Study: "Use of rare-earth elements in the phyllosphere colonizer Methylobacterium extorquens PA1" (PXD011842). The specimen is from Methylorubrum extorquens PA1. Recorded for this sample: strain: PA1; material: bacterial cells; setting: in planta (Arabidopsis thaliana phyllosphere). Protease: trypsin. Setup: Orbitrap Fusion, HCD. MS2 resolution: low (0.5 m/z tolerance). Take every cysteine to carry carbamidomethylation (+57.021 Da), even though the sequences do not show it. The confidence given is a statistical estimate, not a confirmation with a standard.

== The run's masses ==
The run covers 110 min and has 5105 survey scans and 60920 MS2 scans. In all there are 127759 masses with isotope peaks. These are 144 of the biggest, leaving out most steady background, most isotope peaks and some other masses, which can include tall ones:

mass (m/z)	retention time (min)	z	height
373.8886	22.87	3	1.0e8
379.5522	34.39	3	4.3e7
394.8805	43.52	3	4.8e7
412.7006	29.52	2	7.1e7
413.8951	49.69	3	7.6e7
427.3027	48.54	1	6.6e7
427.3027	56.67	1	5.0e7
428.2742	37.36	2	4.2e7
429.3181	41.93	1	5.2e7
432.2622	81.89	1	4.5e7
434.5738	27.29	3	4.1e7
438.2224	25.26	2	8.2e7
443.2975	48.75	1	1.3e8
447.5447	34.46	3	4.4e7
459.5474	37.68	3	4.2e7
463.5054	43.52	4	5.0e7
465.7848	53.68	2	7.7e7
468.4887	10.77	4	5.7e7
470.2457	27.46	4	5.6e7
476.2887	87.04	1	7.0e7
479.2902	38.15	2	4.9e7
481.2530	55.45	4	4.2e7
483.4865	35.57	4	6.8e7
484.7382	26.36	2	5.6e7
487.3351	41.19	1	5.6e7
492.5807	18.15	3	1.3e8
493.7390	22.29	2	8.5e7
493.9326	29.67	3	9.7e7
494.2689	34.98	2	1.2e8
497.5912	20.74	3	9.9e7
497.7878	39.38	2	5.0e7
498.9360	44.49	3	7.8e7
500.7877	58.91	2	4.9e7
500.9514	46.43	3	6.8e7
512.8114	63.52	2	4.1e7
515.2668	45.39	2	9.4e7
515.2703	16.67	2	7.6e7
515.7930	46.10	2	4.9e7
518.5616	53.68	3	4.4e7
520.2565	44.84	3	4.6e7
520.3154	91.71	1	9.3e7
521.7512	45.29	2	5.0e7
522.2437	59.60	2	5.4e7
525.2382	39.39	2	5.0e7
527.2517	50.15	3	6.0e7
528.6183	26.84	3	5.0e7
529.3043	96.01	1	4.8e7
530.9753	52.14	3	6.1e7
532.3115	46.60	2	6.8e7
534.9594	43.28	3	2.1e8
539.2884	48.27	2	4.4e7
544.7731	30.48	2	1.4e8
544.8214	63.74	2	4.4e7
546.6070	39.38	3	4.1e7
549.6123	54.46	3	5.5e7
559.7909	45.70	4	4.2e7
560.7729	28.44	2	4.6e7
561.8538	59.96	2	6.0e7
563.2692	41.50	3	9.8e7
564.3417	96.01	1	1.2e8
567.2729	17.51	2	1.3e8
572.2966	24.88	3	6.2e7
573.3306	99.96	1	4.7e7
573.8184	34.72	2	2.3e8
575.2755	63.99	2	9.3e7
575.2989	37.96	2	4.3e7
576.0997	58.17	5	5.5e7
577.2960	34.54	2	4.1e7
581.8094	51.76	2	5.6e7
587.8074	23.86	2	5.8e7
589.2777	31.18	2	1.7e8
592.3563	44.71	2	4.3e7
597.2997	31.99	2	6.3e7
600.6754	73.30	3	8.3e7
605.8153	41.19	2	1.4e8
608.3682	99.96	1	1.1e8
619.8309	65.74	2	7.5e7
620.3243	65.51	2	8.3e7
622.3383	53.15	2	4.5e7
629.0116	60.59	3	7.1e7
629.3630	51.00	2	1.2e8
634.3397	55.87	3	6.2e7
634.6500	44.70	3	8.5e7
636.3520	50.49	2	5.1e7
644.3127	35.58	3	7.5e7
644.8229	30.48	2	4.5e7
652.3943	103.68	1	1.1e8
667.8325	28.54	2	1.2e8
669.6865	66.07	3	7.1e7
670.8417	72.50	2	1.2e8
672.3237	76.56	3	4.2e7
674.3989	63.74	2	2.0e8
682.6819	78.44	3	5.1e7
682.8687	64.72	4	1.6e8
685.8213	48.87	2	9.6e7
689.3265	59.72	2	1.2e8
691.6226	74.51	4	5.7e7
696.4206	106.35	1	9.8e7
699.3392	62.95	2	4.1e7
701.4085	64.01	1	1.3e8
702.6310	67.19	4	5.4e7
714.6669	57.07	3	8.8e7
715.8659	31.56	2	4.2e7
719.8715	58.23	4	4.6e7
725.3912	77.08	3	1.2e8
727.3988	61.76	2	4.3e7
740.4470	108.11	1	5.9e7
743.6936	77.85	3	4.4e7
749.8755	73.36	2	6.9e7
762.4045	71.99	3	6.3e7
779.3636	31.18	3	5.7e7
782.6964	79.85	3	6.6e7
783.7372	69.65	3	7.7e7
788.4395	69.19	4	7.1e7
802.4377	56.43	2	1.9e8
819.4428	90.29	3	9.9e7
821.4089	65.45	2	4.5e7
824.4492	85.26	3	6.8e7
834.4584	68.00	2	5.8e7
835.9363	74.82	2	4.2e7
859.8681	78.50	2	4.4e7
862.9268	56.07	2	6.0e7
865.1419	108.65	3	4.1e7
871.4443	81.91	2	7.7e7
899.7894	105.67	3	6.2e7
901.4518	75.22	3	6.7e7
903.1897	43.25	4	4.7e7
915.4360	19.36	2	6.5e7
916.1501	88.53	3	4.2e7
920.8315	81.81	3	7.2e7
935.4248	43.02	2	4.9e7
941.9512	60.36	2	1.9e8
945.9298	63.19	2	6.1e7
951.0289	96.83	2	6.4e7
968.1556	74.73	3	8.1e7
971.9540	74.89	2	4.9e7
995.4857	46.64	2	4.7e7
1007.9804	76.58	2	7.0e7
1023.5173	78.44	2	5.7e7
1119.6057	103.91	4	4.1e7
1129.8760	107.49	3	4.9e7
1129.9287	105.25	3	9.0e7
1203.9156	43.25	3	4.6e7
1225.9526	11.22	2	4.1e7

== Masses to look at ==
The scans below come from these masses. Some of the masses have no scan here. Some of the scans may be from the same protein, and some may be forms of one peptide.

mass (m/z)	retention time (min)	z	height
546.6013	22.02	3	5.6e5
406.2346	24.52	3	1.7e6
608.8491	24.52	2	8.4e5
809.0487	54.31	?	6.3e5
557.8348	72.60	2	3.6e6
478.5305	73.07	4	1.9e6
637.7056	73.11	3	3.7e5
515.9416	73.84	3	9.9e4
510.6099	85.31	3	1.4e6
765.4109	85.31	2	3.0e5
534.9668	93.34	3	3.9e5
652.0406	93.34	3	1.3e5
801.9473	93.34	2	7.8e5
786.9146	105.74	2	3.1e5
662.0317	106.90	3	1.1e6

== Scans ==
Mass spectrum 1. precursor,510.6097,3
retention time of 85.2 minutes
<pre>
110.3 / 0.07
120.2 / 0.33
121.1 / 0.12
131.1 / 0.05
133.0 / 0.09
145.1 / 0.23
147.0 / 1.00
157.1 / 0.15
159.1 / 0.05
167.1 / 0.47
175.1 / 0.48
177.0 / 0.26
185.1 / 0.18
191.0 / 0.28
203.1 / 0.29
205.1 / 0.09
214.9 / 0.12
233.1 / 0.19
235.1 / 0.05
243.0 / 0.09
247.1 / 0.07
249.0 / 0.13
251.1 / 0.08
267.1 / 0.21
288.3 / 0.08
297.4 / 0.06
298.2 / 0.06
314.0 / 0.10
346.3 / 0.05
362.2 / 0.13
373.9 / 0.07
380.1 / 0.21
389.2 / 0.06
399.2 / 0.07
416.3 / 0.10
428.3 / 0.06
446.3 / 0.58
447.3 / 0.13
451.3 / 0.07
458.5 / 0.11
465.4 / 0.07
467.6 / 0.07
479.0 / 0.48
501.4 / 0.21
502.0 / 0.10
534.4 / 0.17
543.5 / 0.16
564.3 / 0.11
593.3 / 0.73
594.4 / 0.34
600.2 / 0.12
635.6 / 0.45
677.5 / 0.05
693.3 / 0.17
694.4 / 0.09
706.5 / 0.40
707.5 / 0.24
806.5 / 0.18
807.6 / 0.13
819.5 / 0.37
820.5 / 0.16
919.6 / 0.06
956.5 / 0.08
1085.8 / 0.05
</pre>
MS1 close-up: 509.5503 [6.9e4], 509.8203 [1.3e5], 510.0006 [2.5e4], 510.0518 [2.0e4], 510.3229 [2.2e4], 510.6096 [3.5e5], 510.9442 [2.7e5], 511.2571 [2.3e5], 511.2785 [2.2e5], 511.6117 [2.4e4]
Putative IDs: {"EMAIEHLLFGTIR": "near certain"}
From: Uncharacterized protein (KEC54_07625, A0AAX3WLG7, Methylorubrum extorquens)
Identified fragments: 175.1 [y1], 389.2 [y3], 446.3 [y4], 593.3 [y5], 297.4 [y5++], 706.5 [y6], 819.5 [y7], 956.5 [y8], 479.0 [y8++], 1085.8 [y9], 543.5 [y9++], 600.2 [y10++], 635.6 [y11++], 467.6 [y12+++], 131.1 [b2++], 157.1 [y1-H2O], 428.3 [y4-H2O], 243.0 [b2-H2O], 693.3 [b6-H2O], 233.1 [a2], 110.3 [imm H], 120.2 [imm F], 447.3 [y4 iso1], 594.4 [y5 iso1], 694.4 [b6-H2O iso1], 707.5 [y6 iso1], 820.5 [y7 iso1]

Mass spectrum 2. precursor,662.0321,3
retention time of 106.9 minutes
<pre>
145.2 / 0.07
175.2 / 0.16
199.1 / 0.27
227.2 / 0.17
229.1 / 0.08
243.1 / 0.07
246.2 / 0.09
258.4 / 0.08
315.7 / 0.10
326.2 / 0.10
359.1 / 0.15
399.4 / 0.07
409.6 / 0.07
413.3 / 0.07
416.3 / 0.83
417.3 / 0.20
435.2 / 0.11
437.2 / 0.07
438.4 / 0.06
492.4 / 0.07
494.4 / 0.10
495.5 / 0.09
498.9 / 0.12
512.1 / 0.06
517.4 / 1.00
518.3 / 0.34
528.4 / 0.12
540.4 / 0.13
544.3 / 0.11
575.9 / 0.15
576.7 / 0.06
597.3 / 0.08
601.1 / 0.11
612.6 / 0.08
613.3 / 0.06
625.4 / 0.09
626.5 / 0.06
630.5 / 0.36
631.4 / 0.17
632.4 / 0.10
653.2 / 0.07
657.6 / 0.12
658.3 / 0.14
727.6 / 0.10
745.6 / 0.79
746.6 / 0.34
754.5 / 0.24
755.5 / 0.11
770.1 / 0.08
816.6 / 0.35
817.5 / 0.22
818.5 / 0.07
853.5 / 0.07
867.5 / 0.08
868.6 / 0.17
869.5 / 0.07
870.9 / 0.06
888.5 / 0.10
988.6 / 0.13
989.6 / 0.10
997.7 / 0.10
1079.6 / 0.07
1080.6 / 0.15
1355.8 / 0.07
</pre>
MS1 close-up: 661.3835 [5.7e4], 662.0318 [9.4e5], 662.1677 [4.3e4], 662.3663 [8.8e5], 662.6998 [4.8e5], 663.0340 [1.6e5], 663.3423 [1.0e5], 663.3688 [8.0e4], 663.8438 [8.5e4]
Putative IDs: {"LLGPLMEIETAADLTGLAR": "near certain"}
From: Helicase domain protein (Mchl_4857, B7KSF4, Methylorubrum extorquens)
Identified fragments: 175.2 [y1], 246.2 [y2], 359.1 [y3], 416.3 [y4], 517.4 [y5], 630.5 [y6], 315.7 [y6++], 745.6 [y7], 816.6 [y8], 988.6 [y10], 227.2 [b2], 494.4 [b5], 625.4 [b6], 754.5 [b7], 867.5 [b8], 498.9 [b9++], 399.4 [y4-NH3], 612.6 [y6-H2O], 727.6 [y7-H2O], 1079.6 [b10-H2O], 540.4 [b10-H2O++], 575.9 [b11-H2O++], 199.1 [a2], 417.3 [y4 iso1], 518.3 [y5 iso1], 631.4 [y6 iso1], 746.6 [y7 iso1], 755.5 [b7 iso1], 817.5 [y8 iso1], 989.6 [y10 iso1]

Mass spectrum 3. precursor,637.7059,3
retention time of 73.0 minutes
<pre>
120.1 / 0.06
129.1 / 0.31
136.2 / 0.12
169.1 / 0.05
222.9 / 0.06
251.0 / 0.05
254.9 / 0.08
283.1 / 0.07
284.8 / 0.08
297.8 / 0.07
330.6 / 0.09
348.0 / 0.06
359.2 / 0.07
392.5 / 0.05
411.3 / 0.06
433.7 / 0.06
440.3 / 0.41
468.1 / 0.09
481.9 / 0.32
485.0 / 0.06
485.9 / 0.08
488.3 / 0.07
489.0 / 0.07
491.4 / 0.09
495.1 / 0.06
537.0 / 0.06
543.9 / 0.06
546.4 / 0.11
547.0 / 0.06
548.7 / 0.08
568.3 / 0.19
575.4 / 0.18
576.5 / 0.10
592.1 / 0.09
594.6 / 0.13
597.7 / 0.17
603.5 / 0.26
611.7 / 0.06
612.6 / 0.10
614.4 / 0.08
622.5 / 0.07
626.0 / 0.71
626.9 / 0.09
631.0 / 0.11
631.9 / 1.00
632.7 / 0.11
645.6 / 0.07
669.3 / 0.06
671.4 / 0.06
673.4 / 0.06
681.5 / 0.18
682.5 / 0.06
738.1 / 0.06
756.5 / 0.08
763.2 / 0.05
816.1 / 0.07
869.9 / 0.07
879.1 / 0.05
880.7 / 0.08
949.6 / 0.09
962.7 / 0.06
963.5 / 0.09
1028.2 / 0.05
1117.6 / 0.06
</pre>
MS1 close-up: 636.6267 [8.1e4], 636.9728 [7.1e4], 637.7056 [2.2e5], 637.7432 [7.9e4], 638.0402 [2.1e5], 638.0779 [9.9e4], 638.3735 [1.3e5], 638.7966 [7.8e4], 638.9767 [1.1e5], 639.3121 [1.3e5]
Putative IDs: {"FGAYHIFLPALLKPAPR": "near certain"}
From: Helicase domain protein (Mchl_4857, B7KSF4, Methylorubrum extorquens)
Identified fragments: 440.3 [y4], 568.3 [y5], 284.8 [y5++], 681.5 [y6], 962.7 [y9], 481.9 [y9++], 546.4 [y14+++], 949.6 [b8], 1117.6 [b10], 491.4 [b13+++], 671.4 [b6-H2O], 631.9 [precursor-H2O+++], 136.2 [imm Y], 682.5 [y6 iso1]

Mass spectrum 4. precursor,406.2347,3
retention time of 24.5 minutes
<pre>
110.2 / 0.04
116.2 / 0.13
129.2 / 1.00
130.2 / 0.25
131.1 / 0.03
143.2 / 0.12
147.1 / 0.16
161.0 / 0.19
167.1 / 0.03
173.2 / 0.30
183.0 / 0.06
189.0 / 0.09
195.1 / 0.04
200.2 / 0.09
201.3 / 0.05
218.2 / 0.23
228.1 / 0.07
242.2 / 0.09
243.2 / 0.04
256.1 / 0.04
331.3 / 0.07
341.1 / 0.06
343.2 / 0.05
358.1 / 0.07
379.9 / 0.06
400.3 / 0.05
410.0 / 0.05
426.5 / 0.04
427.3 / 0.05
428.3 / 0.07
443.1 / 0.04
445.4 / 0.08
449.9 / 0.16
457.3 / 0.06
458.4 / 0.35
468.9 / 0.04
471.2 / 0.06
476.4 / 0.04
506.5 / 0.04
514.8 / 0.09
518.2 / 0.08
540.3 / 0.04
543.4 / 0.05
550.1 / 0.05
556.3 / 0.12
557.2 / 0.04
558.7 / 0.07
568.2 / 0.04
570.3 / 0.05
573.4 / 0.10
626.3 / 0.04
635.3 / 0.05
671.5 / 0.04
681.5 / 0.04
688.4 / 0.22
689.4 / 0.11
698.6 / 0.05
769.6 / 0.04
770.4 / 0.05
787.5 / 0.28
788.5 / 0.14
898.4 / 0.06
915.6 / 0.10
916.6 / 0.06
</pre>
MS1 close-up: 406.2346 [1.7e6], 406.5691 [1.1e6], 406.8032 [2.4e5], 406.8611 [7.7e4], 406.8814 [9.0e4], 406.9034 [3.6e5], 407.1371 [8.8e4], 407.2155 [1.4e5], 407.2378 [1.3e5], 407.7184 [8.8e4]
Putative IDs: {"TSIKVDQNIAK": "near certain"}
From: Helicase domain protein (Mchl_4857, B7KSF4, Methylorubrum extorquens)
Identified fragments: 147.1 [y1], 218.2 [y2], 331.3 [y3], 445.4 [y4], 573.4 [y5], 688.4 [y6], 787.5 [y7], 915.6 [y8], 458.4 [y8++], 514.8 [y9++], 189.0 [b2], 129.2 [y1-H2O], 200.2 [y2-H2O], 427.3 [y4-H2O], 428.3 [y4-NH3], 689.4 [y6 iso1], 788.5 [y7 iso1], 916.6 [y8 iso1]

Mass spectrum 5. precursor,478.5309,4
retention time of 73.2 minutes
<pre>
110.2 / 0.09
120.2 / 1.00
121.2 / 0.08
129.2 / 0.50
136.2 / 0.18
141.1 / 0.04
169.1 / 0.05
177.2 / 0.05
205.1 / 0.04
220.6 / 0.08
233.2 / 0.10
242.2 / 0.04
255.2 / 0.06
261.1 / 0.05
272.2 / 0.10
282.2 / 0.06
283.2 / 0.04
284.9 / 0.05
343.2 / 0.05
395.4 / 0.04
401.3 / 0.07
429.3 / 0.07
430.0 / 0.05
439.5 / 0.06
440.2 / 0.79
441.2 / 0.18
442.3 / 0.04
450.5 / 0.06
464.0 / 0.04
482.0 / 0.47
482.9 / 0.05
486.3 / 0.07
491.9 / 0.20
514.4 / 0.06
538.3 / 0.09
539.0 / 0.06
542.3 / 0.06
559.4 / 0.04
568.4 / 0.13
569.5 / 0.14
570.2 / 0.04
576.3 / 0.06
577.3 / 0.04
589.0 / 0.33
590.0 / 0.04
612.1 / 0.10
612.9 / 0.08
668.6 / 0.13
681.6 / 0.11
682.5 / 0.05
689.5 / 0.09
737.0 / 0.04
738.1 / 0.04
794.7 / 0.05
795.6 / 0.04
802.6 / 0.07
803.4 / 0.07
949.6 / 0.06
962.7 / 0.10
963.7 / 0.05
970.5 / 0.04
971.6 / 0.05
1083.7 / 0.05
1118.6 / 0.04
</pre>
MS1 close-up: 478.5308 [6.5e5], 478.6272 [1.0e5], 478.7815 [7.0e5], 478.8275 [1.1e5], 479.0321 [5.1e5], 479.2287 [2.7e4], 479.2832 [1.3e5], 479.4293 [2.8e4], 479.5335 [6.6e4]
Same neutral mass as scan 3, in a different charge state and at about the same time. Shared peaks include scan 3's b8, y4, y5, y6, y9 and y9++.
Putative IDs: {"FGAYHIFLPALLKPAPR": "near certain"}
From: Helicase domain protein (Mchl_4857, B7KSF4, Methylorubrum extorquens)
Identified fragments: 272.2 [y2], 343.2 [y3], 440.2 [y4], 568.4 [y5], 681.6 [y6], 794.7 [y7], 962.7 [y9], 482.0 [y9++], 538.3 [y10++], 612.1 [y11++], 668.6 [y12++], 491.9 [y13+++], 589.0 [y16+++], 205.1 [b2], 576.3 [b5], 689.5 [b6], 949.6 [b8], 255.2 [y2-NH3], 177.2 [a2], 110.2 [imm H], 120.2 [imm F], 136.2 [imm Y], 441.2 [y4 iso1], 682.5 [y6 iso1], 963.7 [y9 iso1]

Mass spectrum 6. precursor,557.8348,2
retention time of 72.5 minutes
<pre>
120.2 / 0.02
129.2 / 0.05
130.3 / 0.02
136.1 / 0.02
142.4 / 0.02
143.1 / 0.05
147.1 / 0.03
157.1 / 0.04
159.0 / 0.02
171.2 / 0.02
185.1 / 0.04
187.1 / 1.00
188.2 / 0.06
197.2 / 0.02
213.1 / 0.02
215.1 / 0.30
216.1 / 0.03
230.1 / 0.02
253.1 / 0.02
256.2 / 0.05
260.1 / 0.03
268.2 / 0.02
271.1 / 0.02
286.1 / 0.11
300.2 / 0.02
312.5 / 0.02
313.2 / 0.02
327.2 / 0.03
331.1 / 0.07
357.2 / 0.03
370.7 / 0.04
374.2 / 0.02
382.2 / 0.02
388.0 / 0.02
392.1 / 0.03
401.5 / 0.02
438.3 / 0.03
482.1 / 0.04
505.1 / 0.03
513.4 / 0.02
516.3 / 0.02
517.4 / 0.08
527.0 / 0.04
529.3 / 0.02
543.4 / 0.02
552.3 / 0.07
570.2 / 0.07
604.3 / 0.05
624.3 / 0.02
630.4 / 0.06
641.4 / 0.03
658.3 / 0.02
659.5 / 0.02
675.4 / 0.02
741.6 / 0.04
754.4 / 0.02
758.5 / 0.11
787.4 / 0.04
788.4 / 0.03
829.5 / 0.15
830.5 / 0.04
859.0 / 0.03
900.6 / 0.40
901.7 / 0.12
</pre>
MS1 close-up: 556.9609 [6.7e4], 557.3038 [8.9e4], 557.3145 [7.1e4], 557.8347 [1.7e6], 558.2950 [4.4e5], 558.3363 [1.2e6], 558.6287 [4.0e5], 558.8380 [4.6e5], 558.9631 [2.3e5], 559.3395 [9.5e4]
Putative IDs: {"TLAAQLWALK": "near certain"}
From: Helicase domain protein (Mchl_4857, B7KSF4, Methylorubrum extorquens)
Identified fragments: 147.1 [y1], 260.1 [y2], 331.1 [y3], 517.4 [y4], 630.4 [y5], 758.5 [y6], 829.5 [y7], 900.6 [y8], 215.1 [b2], 286.1 [b3], 357.2 [b4], 313.2 [y3-H2O], 197.2 [b2-H2O], 268.2 [b3-H2O], 187.1 [a2], 159.0 [imm W], 830.5 [y7 iso1], 901.7 [y8 iso1]

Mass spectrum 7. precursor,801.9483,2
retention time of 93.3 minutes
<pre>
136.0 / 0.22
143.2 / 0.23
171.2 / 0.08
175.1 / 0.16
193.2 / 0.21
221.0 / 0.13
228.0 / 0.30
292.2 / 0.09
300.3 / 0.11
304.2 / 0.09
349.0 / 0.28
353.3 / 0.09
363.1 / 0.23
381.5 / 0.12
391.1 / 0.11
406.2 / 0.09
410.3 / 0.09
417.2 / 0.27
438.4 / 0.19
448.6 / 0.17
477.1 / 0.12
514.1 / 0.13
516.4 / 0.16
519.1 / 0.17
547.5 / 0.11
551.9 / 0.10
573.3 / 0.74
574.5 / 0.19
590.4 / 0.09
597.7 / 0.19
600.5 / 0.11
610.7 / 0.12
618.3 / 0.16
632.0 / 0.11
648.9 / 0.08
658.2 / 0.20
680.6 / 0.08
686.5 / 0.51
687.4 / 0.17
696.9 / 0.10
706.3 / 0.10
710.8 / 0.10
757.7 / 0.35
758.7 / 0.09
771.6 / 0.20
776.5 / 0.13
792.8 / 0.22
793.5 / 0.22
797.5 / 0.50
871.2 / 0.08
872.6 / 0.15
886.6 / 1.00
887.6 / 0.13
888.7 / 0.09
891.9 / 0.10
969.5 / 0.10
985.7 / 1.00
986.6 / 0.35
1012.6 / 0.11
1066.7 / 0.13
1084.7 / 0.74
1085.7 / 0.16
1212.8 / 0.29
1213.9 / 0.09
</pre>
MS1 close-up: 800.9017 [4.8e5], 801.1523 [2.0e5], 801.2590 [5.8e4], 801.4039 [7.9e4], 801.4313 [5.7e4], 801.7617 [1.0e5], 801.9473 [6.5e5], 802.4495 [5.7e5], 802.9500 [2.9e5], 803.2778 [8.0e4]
Putative IDs: {"GIGYQVVEALGVLER": "near certain"}
From: Helicase domain protein (Mchl_4857, B7KSF4, Methylorubrum extorquens)
Identified fragments: 175.1 [y1], 304.2 [y2], 417.2 [y3], 516.4 [y4], 573.3 [y5], 686.5 [y6], 757.7 [y7], 886.6 [y8], 985.7 [y9], 1084.7 [y10], 1212.8 [y11], 171.2 [b2], 228.0 [b3], 391.1 [b4], 519.1 [b5], 618.3 [b6], 1066.7 [y10-H2O], 1012.6 [b10-H2O], 143.2 [a2], 590.4 [a6], 136.0 [imm Y], 574.5 [y5 iso1], 687.4 [y6 iso1], 758.7 [y7 iso1], 887.6 [y8 iso1], 986.6 [y9 iso1], 1085.7 [y10 iso1], 1213.9 [y11 iso1]

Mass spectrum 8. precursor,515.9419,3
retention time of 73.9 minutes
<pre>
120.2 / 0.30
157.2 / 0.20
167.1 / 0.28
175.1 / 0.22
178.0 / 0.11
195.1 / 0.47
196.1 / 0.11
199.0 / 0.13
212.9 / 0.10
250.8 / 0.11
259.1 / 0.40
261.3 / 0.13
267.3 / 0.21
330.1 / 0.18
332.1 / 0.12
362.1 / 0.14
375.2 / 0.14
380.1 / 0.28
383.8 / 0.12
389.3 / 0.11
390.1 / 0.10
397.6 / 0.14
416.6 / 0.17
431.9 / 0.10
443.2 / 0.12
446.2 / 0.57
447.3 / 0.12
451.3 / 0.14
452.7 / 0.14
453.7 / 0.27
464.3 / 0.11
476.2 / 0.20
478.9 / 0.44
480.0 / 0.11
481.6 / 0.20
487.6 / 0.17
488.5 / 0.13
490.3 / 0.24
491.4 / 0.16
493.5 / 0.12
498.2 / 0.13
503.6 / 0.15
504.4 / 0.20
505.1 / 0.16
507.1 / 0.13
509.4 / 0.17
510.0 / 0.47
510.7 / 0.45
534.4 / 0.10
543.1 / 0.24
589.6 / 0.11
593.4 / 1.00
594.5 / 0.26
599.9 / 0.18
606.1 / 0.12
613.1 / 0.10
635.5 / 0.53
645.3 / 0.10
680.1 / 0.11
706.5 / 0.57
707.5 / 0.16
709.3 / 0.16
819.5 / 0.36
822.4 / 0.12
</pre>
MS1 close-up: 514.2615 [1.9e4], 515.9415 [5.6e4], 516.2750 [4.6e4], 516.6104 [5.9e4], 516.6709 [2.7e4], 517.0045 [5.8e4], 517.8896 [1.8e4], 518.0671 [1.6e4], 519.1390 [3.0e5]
Relative to scan 1, this peptide measures about 16.00 Da heavier. The peaks in common include scan 1's y3, y4, y5, y6, y7, y8++, y10++ and y11++.
Putative IDs: {"EM(+15.99)AIEHLLFGTIR": "near certain"}
From: Uncharacterized protein (KEC54_07625, A0AAX3WLG7, Methylorubrum extorquens)
Identified fragments: 175.1 [y1], 389.3 [y3], 195.1 [y3++], 446.2 [y4], 593.4 [y5], 706.5 [y6], 819.5 [y7], 478.9 [y8++], 599.9 [y10++], 635.5 [y11++], 157.2 [y1-H2O], 259.1 [b2-H2O], 443.2 [b4-H2O], 822.4 [b7-H2O], 709.3 [b6-H2O or y12++], 510.0 [precursor-H2O+++], 120.2 [imm F], 447.3 [y4 iso1], 594.5 [y5 iso1], 707.5 [y6 iso1]

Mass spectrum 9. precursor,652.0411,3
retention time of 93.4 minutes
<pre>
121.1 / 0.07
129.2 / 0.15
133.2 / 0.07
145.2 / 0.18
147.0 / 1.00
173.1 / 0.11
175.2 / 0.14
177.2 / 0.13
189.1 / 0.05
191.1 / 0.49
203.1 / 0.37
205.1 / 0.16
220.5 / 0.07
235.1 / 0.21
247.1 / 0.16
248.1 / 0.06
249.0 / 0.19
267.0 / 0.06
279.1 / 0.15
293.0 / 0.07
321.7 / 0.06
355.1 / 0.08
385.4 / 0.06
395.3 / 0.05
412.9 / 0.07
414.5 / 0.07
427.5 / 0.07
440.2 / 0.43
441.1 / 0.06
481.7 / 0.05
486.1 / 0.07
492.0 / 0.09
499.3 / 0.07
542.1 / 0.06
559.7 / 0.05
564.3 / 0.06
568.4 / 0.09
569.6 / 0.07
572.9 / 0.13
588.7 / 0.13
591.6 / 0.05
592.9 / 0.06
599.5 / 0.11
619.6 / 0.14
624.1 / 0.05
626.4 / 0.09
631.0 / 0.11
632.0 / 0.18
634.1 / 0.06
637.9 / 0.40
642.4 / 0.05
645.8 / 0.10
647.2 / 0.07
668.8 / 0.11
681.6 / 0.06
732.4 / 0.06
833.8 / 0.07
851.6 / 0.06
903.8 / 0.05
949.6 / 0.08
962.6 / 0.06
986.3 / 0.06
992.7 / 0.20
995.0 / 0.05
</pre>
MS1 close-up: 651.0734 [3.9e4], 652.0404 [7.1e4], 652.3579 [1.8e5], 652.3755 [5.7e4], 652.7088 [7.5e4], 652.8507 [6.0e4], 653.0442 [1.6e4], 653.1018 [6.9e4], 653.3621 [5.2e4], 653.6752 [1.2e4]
Relative to scan 3, the neutral mass is about 43.01 Da heavier. Recurring here: scan 3's y4, y5, y6 and y9. Moved by the same mass: that scan's b8 to 992.7.
Putative IDs: {"(+43.01)-FGAYHIFLPALLKPAPR": "very likely"}
From: Helicase domain protein (Mchl_4857, B7KSF4, Methylorubrum extorquens)
Identified fragments: 175.2 [y1], 440.2 [y4], 568.4 [y5], 681.6 [y6], 962.6 [y9], 668.8 [y12++], 492.0 [y13+++], 191.1 [b1], 619.6 [b5], 732.4 [b6], 992.7 [b8], 441.1 [y4 iso1]

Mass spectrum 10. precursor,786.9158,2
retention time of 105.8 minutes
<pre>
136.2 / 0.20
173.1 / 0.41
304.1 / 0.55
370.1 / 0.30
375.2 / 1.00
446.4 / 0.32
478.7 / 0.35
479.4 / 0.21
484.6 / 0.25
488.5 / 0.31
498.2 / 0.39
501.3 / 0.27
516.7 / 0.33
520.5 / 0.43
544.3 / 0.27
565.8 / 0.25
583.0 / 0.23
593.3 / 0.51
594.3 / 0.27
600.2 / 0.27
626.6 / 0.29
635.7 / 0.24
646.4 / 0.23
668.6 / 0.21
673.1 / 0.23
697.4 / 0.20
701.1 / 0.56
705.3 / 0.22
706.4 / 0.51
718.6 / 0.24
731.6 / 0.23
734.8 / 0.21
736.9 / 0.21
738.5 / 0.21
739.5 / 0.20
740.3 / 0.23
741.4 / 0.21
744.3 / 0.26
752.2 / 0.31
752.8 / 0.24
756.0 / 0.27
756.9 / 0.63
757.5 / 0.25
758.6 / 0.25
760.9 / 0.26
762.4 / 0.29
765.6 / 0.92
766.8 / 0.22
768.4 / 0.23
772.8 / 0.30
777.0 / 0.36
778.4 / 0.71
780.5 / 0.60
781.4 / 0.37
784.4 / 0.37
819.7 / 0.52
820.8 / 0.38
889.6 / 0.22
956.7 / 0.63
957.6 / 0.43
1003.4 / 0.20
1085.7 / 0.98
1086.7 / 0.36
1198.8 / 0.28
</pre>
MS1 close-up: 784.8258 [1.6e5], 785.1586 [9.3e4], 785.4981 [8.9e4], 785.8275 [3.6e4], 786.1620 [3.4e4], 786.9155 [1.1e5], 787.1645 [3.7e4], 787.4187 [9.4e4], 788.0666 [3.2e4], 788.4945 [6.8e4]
Compared with scan 1, this peptide measures about 43.01 Da heavier. Recurring here: that scan's y4, y5, y6, y7, y8, y9 and y11++.
Putative IDs: {"(+43.01)-EMAIEHLLFGTIR": "very likely"}
From: Uncharacterized protein (KEC54_07625, A0AAX3WLG7, Methylorubrum extorquens)
Identified fragments: 446.4 [y4], 593.3 [y5], 706.4 [y6], 819.7 [y7], 956.7 [y8], 1085.7 [y9], 1198.8 [y10], 635.7 [y11++], 701.1 [y12++], 173.1 [b1], 304.1 [b2], 375.2 [b3], 488.5 [b4], 626.6 [y11-H2O++], 600.2 [y10++ or b5-NH3], 778.4 [precursor-H2O++], 957.6 [y8 iso1], 1086.7 [y9 iso1]

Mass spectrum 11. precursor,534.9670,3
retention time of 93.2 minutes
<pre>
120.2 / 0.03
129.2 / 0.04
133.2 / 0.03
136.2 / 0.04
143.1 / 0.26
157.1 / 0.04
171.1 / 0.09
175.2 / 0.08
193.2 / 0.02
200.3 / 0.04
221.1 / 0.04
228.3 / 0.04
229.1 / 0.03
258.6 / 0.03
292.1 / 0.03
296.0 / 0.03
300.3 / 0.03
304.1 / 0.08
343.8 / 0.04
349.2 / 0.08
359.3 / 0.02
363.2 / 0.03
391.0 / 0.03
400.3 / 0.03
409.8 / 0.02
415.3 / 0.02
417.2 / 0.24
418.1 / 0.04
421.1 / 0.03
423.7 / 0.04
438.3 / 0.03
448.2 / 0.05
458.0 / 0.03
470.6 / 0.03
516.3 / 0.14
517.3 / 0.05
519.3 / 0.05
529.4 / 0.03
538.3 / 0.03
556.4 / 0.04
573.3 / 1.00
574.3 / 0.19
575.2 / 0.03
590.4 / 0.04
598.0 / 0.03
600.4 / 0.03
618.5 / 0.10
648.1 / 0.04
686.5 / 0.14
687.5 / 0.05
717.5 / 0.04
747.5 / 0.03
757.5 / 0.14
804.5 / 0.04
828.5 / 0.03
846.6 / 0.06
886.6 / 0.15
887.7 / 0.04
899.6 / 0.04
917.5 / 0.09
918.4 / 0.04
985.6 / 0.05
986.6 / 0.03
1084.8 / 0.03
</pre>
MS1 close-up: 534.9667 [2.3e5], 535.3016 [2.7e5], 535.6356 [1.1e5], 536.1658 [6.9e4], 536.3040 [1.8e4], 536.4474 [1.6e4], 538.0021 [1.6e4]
Same neutral mass as scan 7, at another charge and at about the same time. The peaks in common include scan 7's y3, y4, y5, y6, y7, y8, y9 and y10.
Putative IDs: {"GIGYQVVEALGVLER": "near certain"}
From: Helicase domain protein (Mchl_4857, B7KSF4, Methylorubrum extorquens)
Identified fragments: 175.2 [y1], 304.1 [y2], 417.2 [y3], 516.3 [y4], 573.3 [y5], 686.5 [y6], 757.5 [y7], 886.6 [y8], 985.6 [y9], 1084.8 [y10], 171.1 [b2], 228.3 [b3], 519.3 [b5], 618.5 [b6], 717.5 [b7], 359.3 [b7++], 846.6 [b8], 917.5 [b9], 157.1 [y1-H2O], 556.4 [y5-NH3], 600.4 [b6-H2O], 828.5 [b8-H2O], 143.1 [a2], 136.2 [imm Y], 418.1 [y3 iso1], 517.3 [y4 iso1], 574.3 [y5 iso1], 687.5 [y6 iso1], 887.7 [y8 iso1], 918.4 [b9 iso1], 986.6 [y9 iso1]

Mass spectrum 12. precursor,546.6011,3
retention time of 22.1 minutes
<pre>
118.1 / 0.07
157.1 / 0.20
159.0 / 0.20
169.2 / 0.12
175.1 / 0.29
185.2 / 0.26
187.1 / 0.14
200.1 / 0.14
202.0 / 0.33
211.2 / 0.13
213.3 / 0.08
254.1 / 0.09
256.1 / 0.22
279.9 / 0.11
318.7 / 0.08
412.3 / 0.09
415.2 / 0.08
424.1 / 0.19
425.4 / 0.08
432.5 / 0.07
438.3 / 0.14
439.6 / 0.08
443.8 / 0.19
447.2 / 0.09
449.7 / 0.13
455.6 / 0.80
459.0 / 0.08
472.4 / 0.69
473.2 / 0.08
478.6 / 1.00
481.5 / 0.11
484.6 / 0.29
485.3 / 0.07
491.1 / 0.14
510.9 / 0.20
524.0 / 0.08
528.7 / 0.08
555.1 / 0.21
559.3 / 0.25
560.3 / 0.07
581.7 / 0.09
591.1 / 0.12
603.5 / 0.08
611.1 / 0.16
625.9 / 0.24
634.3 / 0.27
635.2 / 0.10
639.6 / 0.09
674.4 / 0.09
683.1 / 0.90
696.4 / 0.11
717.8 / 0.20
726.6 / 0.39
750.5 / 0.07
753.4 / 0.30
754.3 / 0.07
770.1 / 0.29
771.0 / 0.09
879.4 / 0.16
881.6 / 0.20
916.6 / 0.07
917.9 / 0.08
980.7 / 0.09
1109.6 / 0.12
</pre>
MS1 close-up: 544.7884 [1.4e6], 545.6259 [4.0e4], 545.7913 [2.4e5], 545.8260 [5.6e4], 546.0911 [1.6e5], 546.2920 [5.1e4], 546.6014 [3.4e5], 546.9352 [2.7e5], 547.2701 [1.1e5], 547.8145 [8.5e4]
Putative IDs: {"VSSPSAEVQGHSPAER": "near certain"}
From: DUF971 domain-containing protein (KEC54_14940, A0AAX3WR47, Methylorubrum extorquens)
Identified fragments: 175.1 [y1], 472.4 [y4], 559.3 [y5], 696.4 [y6], 753.4 [y7], 491.1 [y9++], 1109.6 [y10], 634.3 [y12++], 683.1 [y13++], 455.6 [y13+++], 726.6 [y14++], 484.6 [y14+++], 770.1 [y15++], 187.1 [b2], 157.1 [y1-H2O], 169.2 [b2-H2O], 256.1 [b3-H2O], 159.0 [a2], 473.2 [y4 iso1], 560.3 [y5 iso1], 754.3 [y7 iso1]

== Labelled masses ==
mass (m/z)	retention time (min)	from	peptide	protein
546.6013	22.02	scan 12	VSSPSAEVQGHSPAER	DUF971 domain-containing protein (A0AAX3WR47)
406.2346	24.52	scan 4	TSIKVDQNIAK	Helicase domain protein (B7KSF4)
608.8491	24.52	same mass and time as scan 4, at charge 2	TSIKVDQNIAK	Helicase domain protein (B7KSF4)
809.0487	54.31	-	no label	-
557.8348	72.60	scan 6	TLAAQLWALK	Helicase domain protein (B7KSF4)
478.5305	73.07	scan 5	FGAYHIFLPALLKPAPR	Helicase domain protein (B7KSF4)
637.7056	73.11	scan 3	FGAYHIFLPALLKPAPR	Helicase domain protein (B7KSF4)
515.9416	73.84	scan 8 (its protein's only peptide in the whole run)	EM(+15.99)AIEHLLFGTIR	Uncharacterized protein (A0AAX3WLG7) (rests on one peptide)
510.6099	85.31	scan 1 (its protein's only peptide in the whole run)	EMAIEHLLFGTIR	Uncharacterized protein (A0AAX3WLG7) (rests on one peptide)
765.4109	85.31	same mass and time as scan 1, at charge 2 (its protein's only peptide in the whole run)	EMAIEHLLFGTIR	Uncharacterized protein (A0AAX3WLG7) (rests on one peptide)
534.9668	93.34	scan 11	GIGYQVVEALGVLER	Helicase domain protein (B7KSF4)
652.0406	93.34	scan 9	(+43.01)-FGAYHIFLPALLKPAPR	Helicase domain protein (B7KSF4)
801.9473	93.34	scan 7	GIGYQVVEALGVLER	Helicase domain protein (B7KSF4)
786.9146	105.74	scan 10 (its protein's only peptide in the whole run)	(+43.01)-EMAIEHLLFGTIR	Uncharacterized protein (A0AAX3WLG7) (rests on one peptide)
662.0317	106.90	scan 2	LLGPLMEIETAADLTGLAR	Helicase domain protein (B7KSF4)

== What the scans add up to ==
- Scans 2, 3, 4, 5, 6, 7, 9 and 11: 5 peptides of Helicase domain protein (Mchl_4857, B7KSF4, Methylorubrum extorquens). These scans cover residues 620-653, 678-704 and 725-735 of its 1136 residues.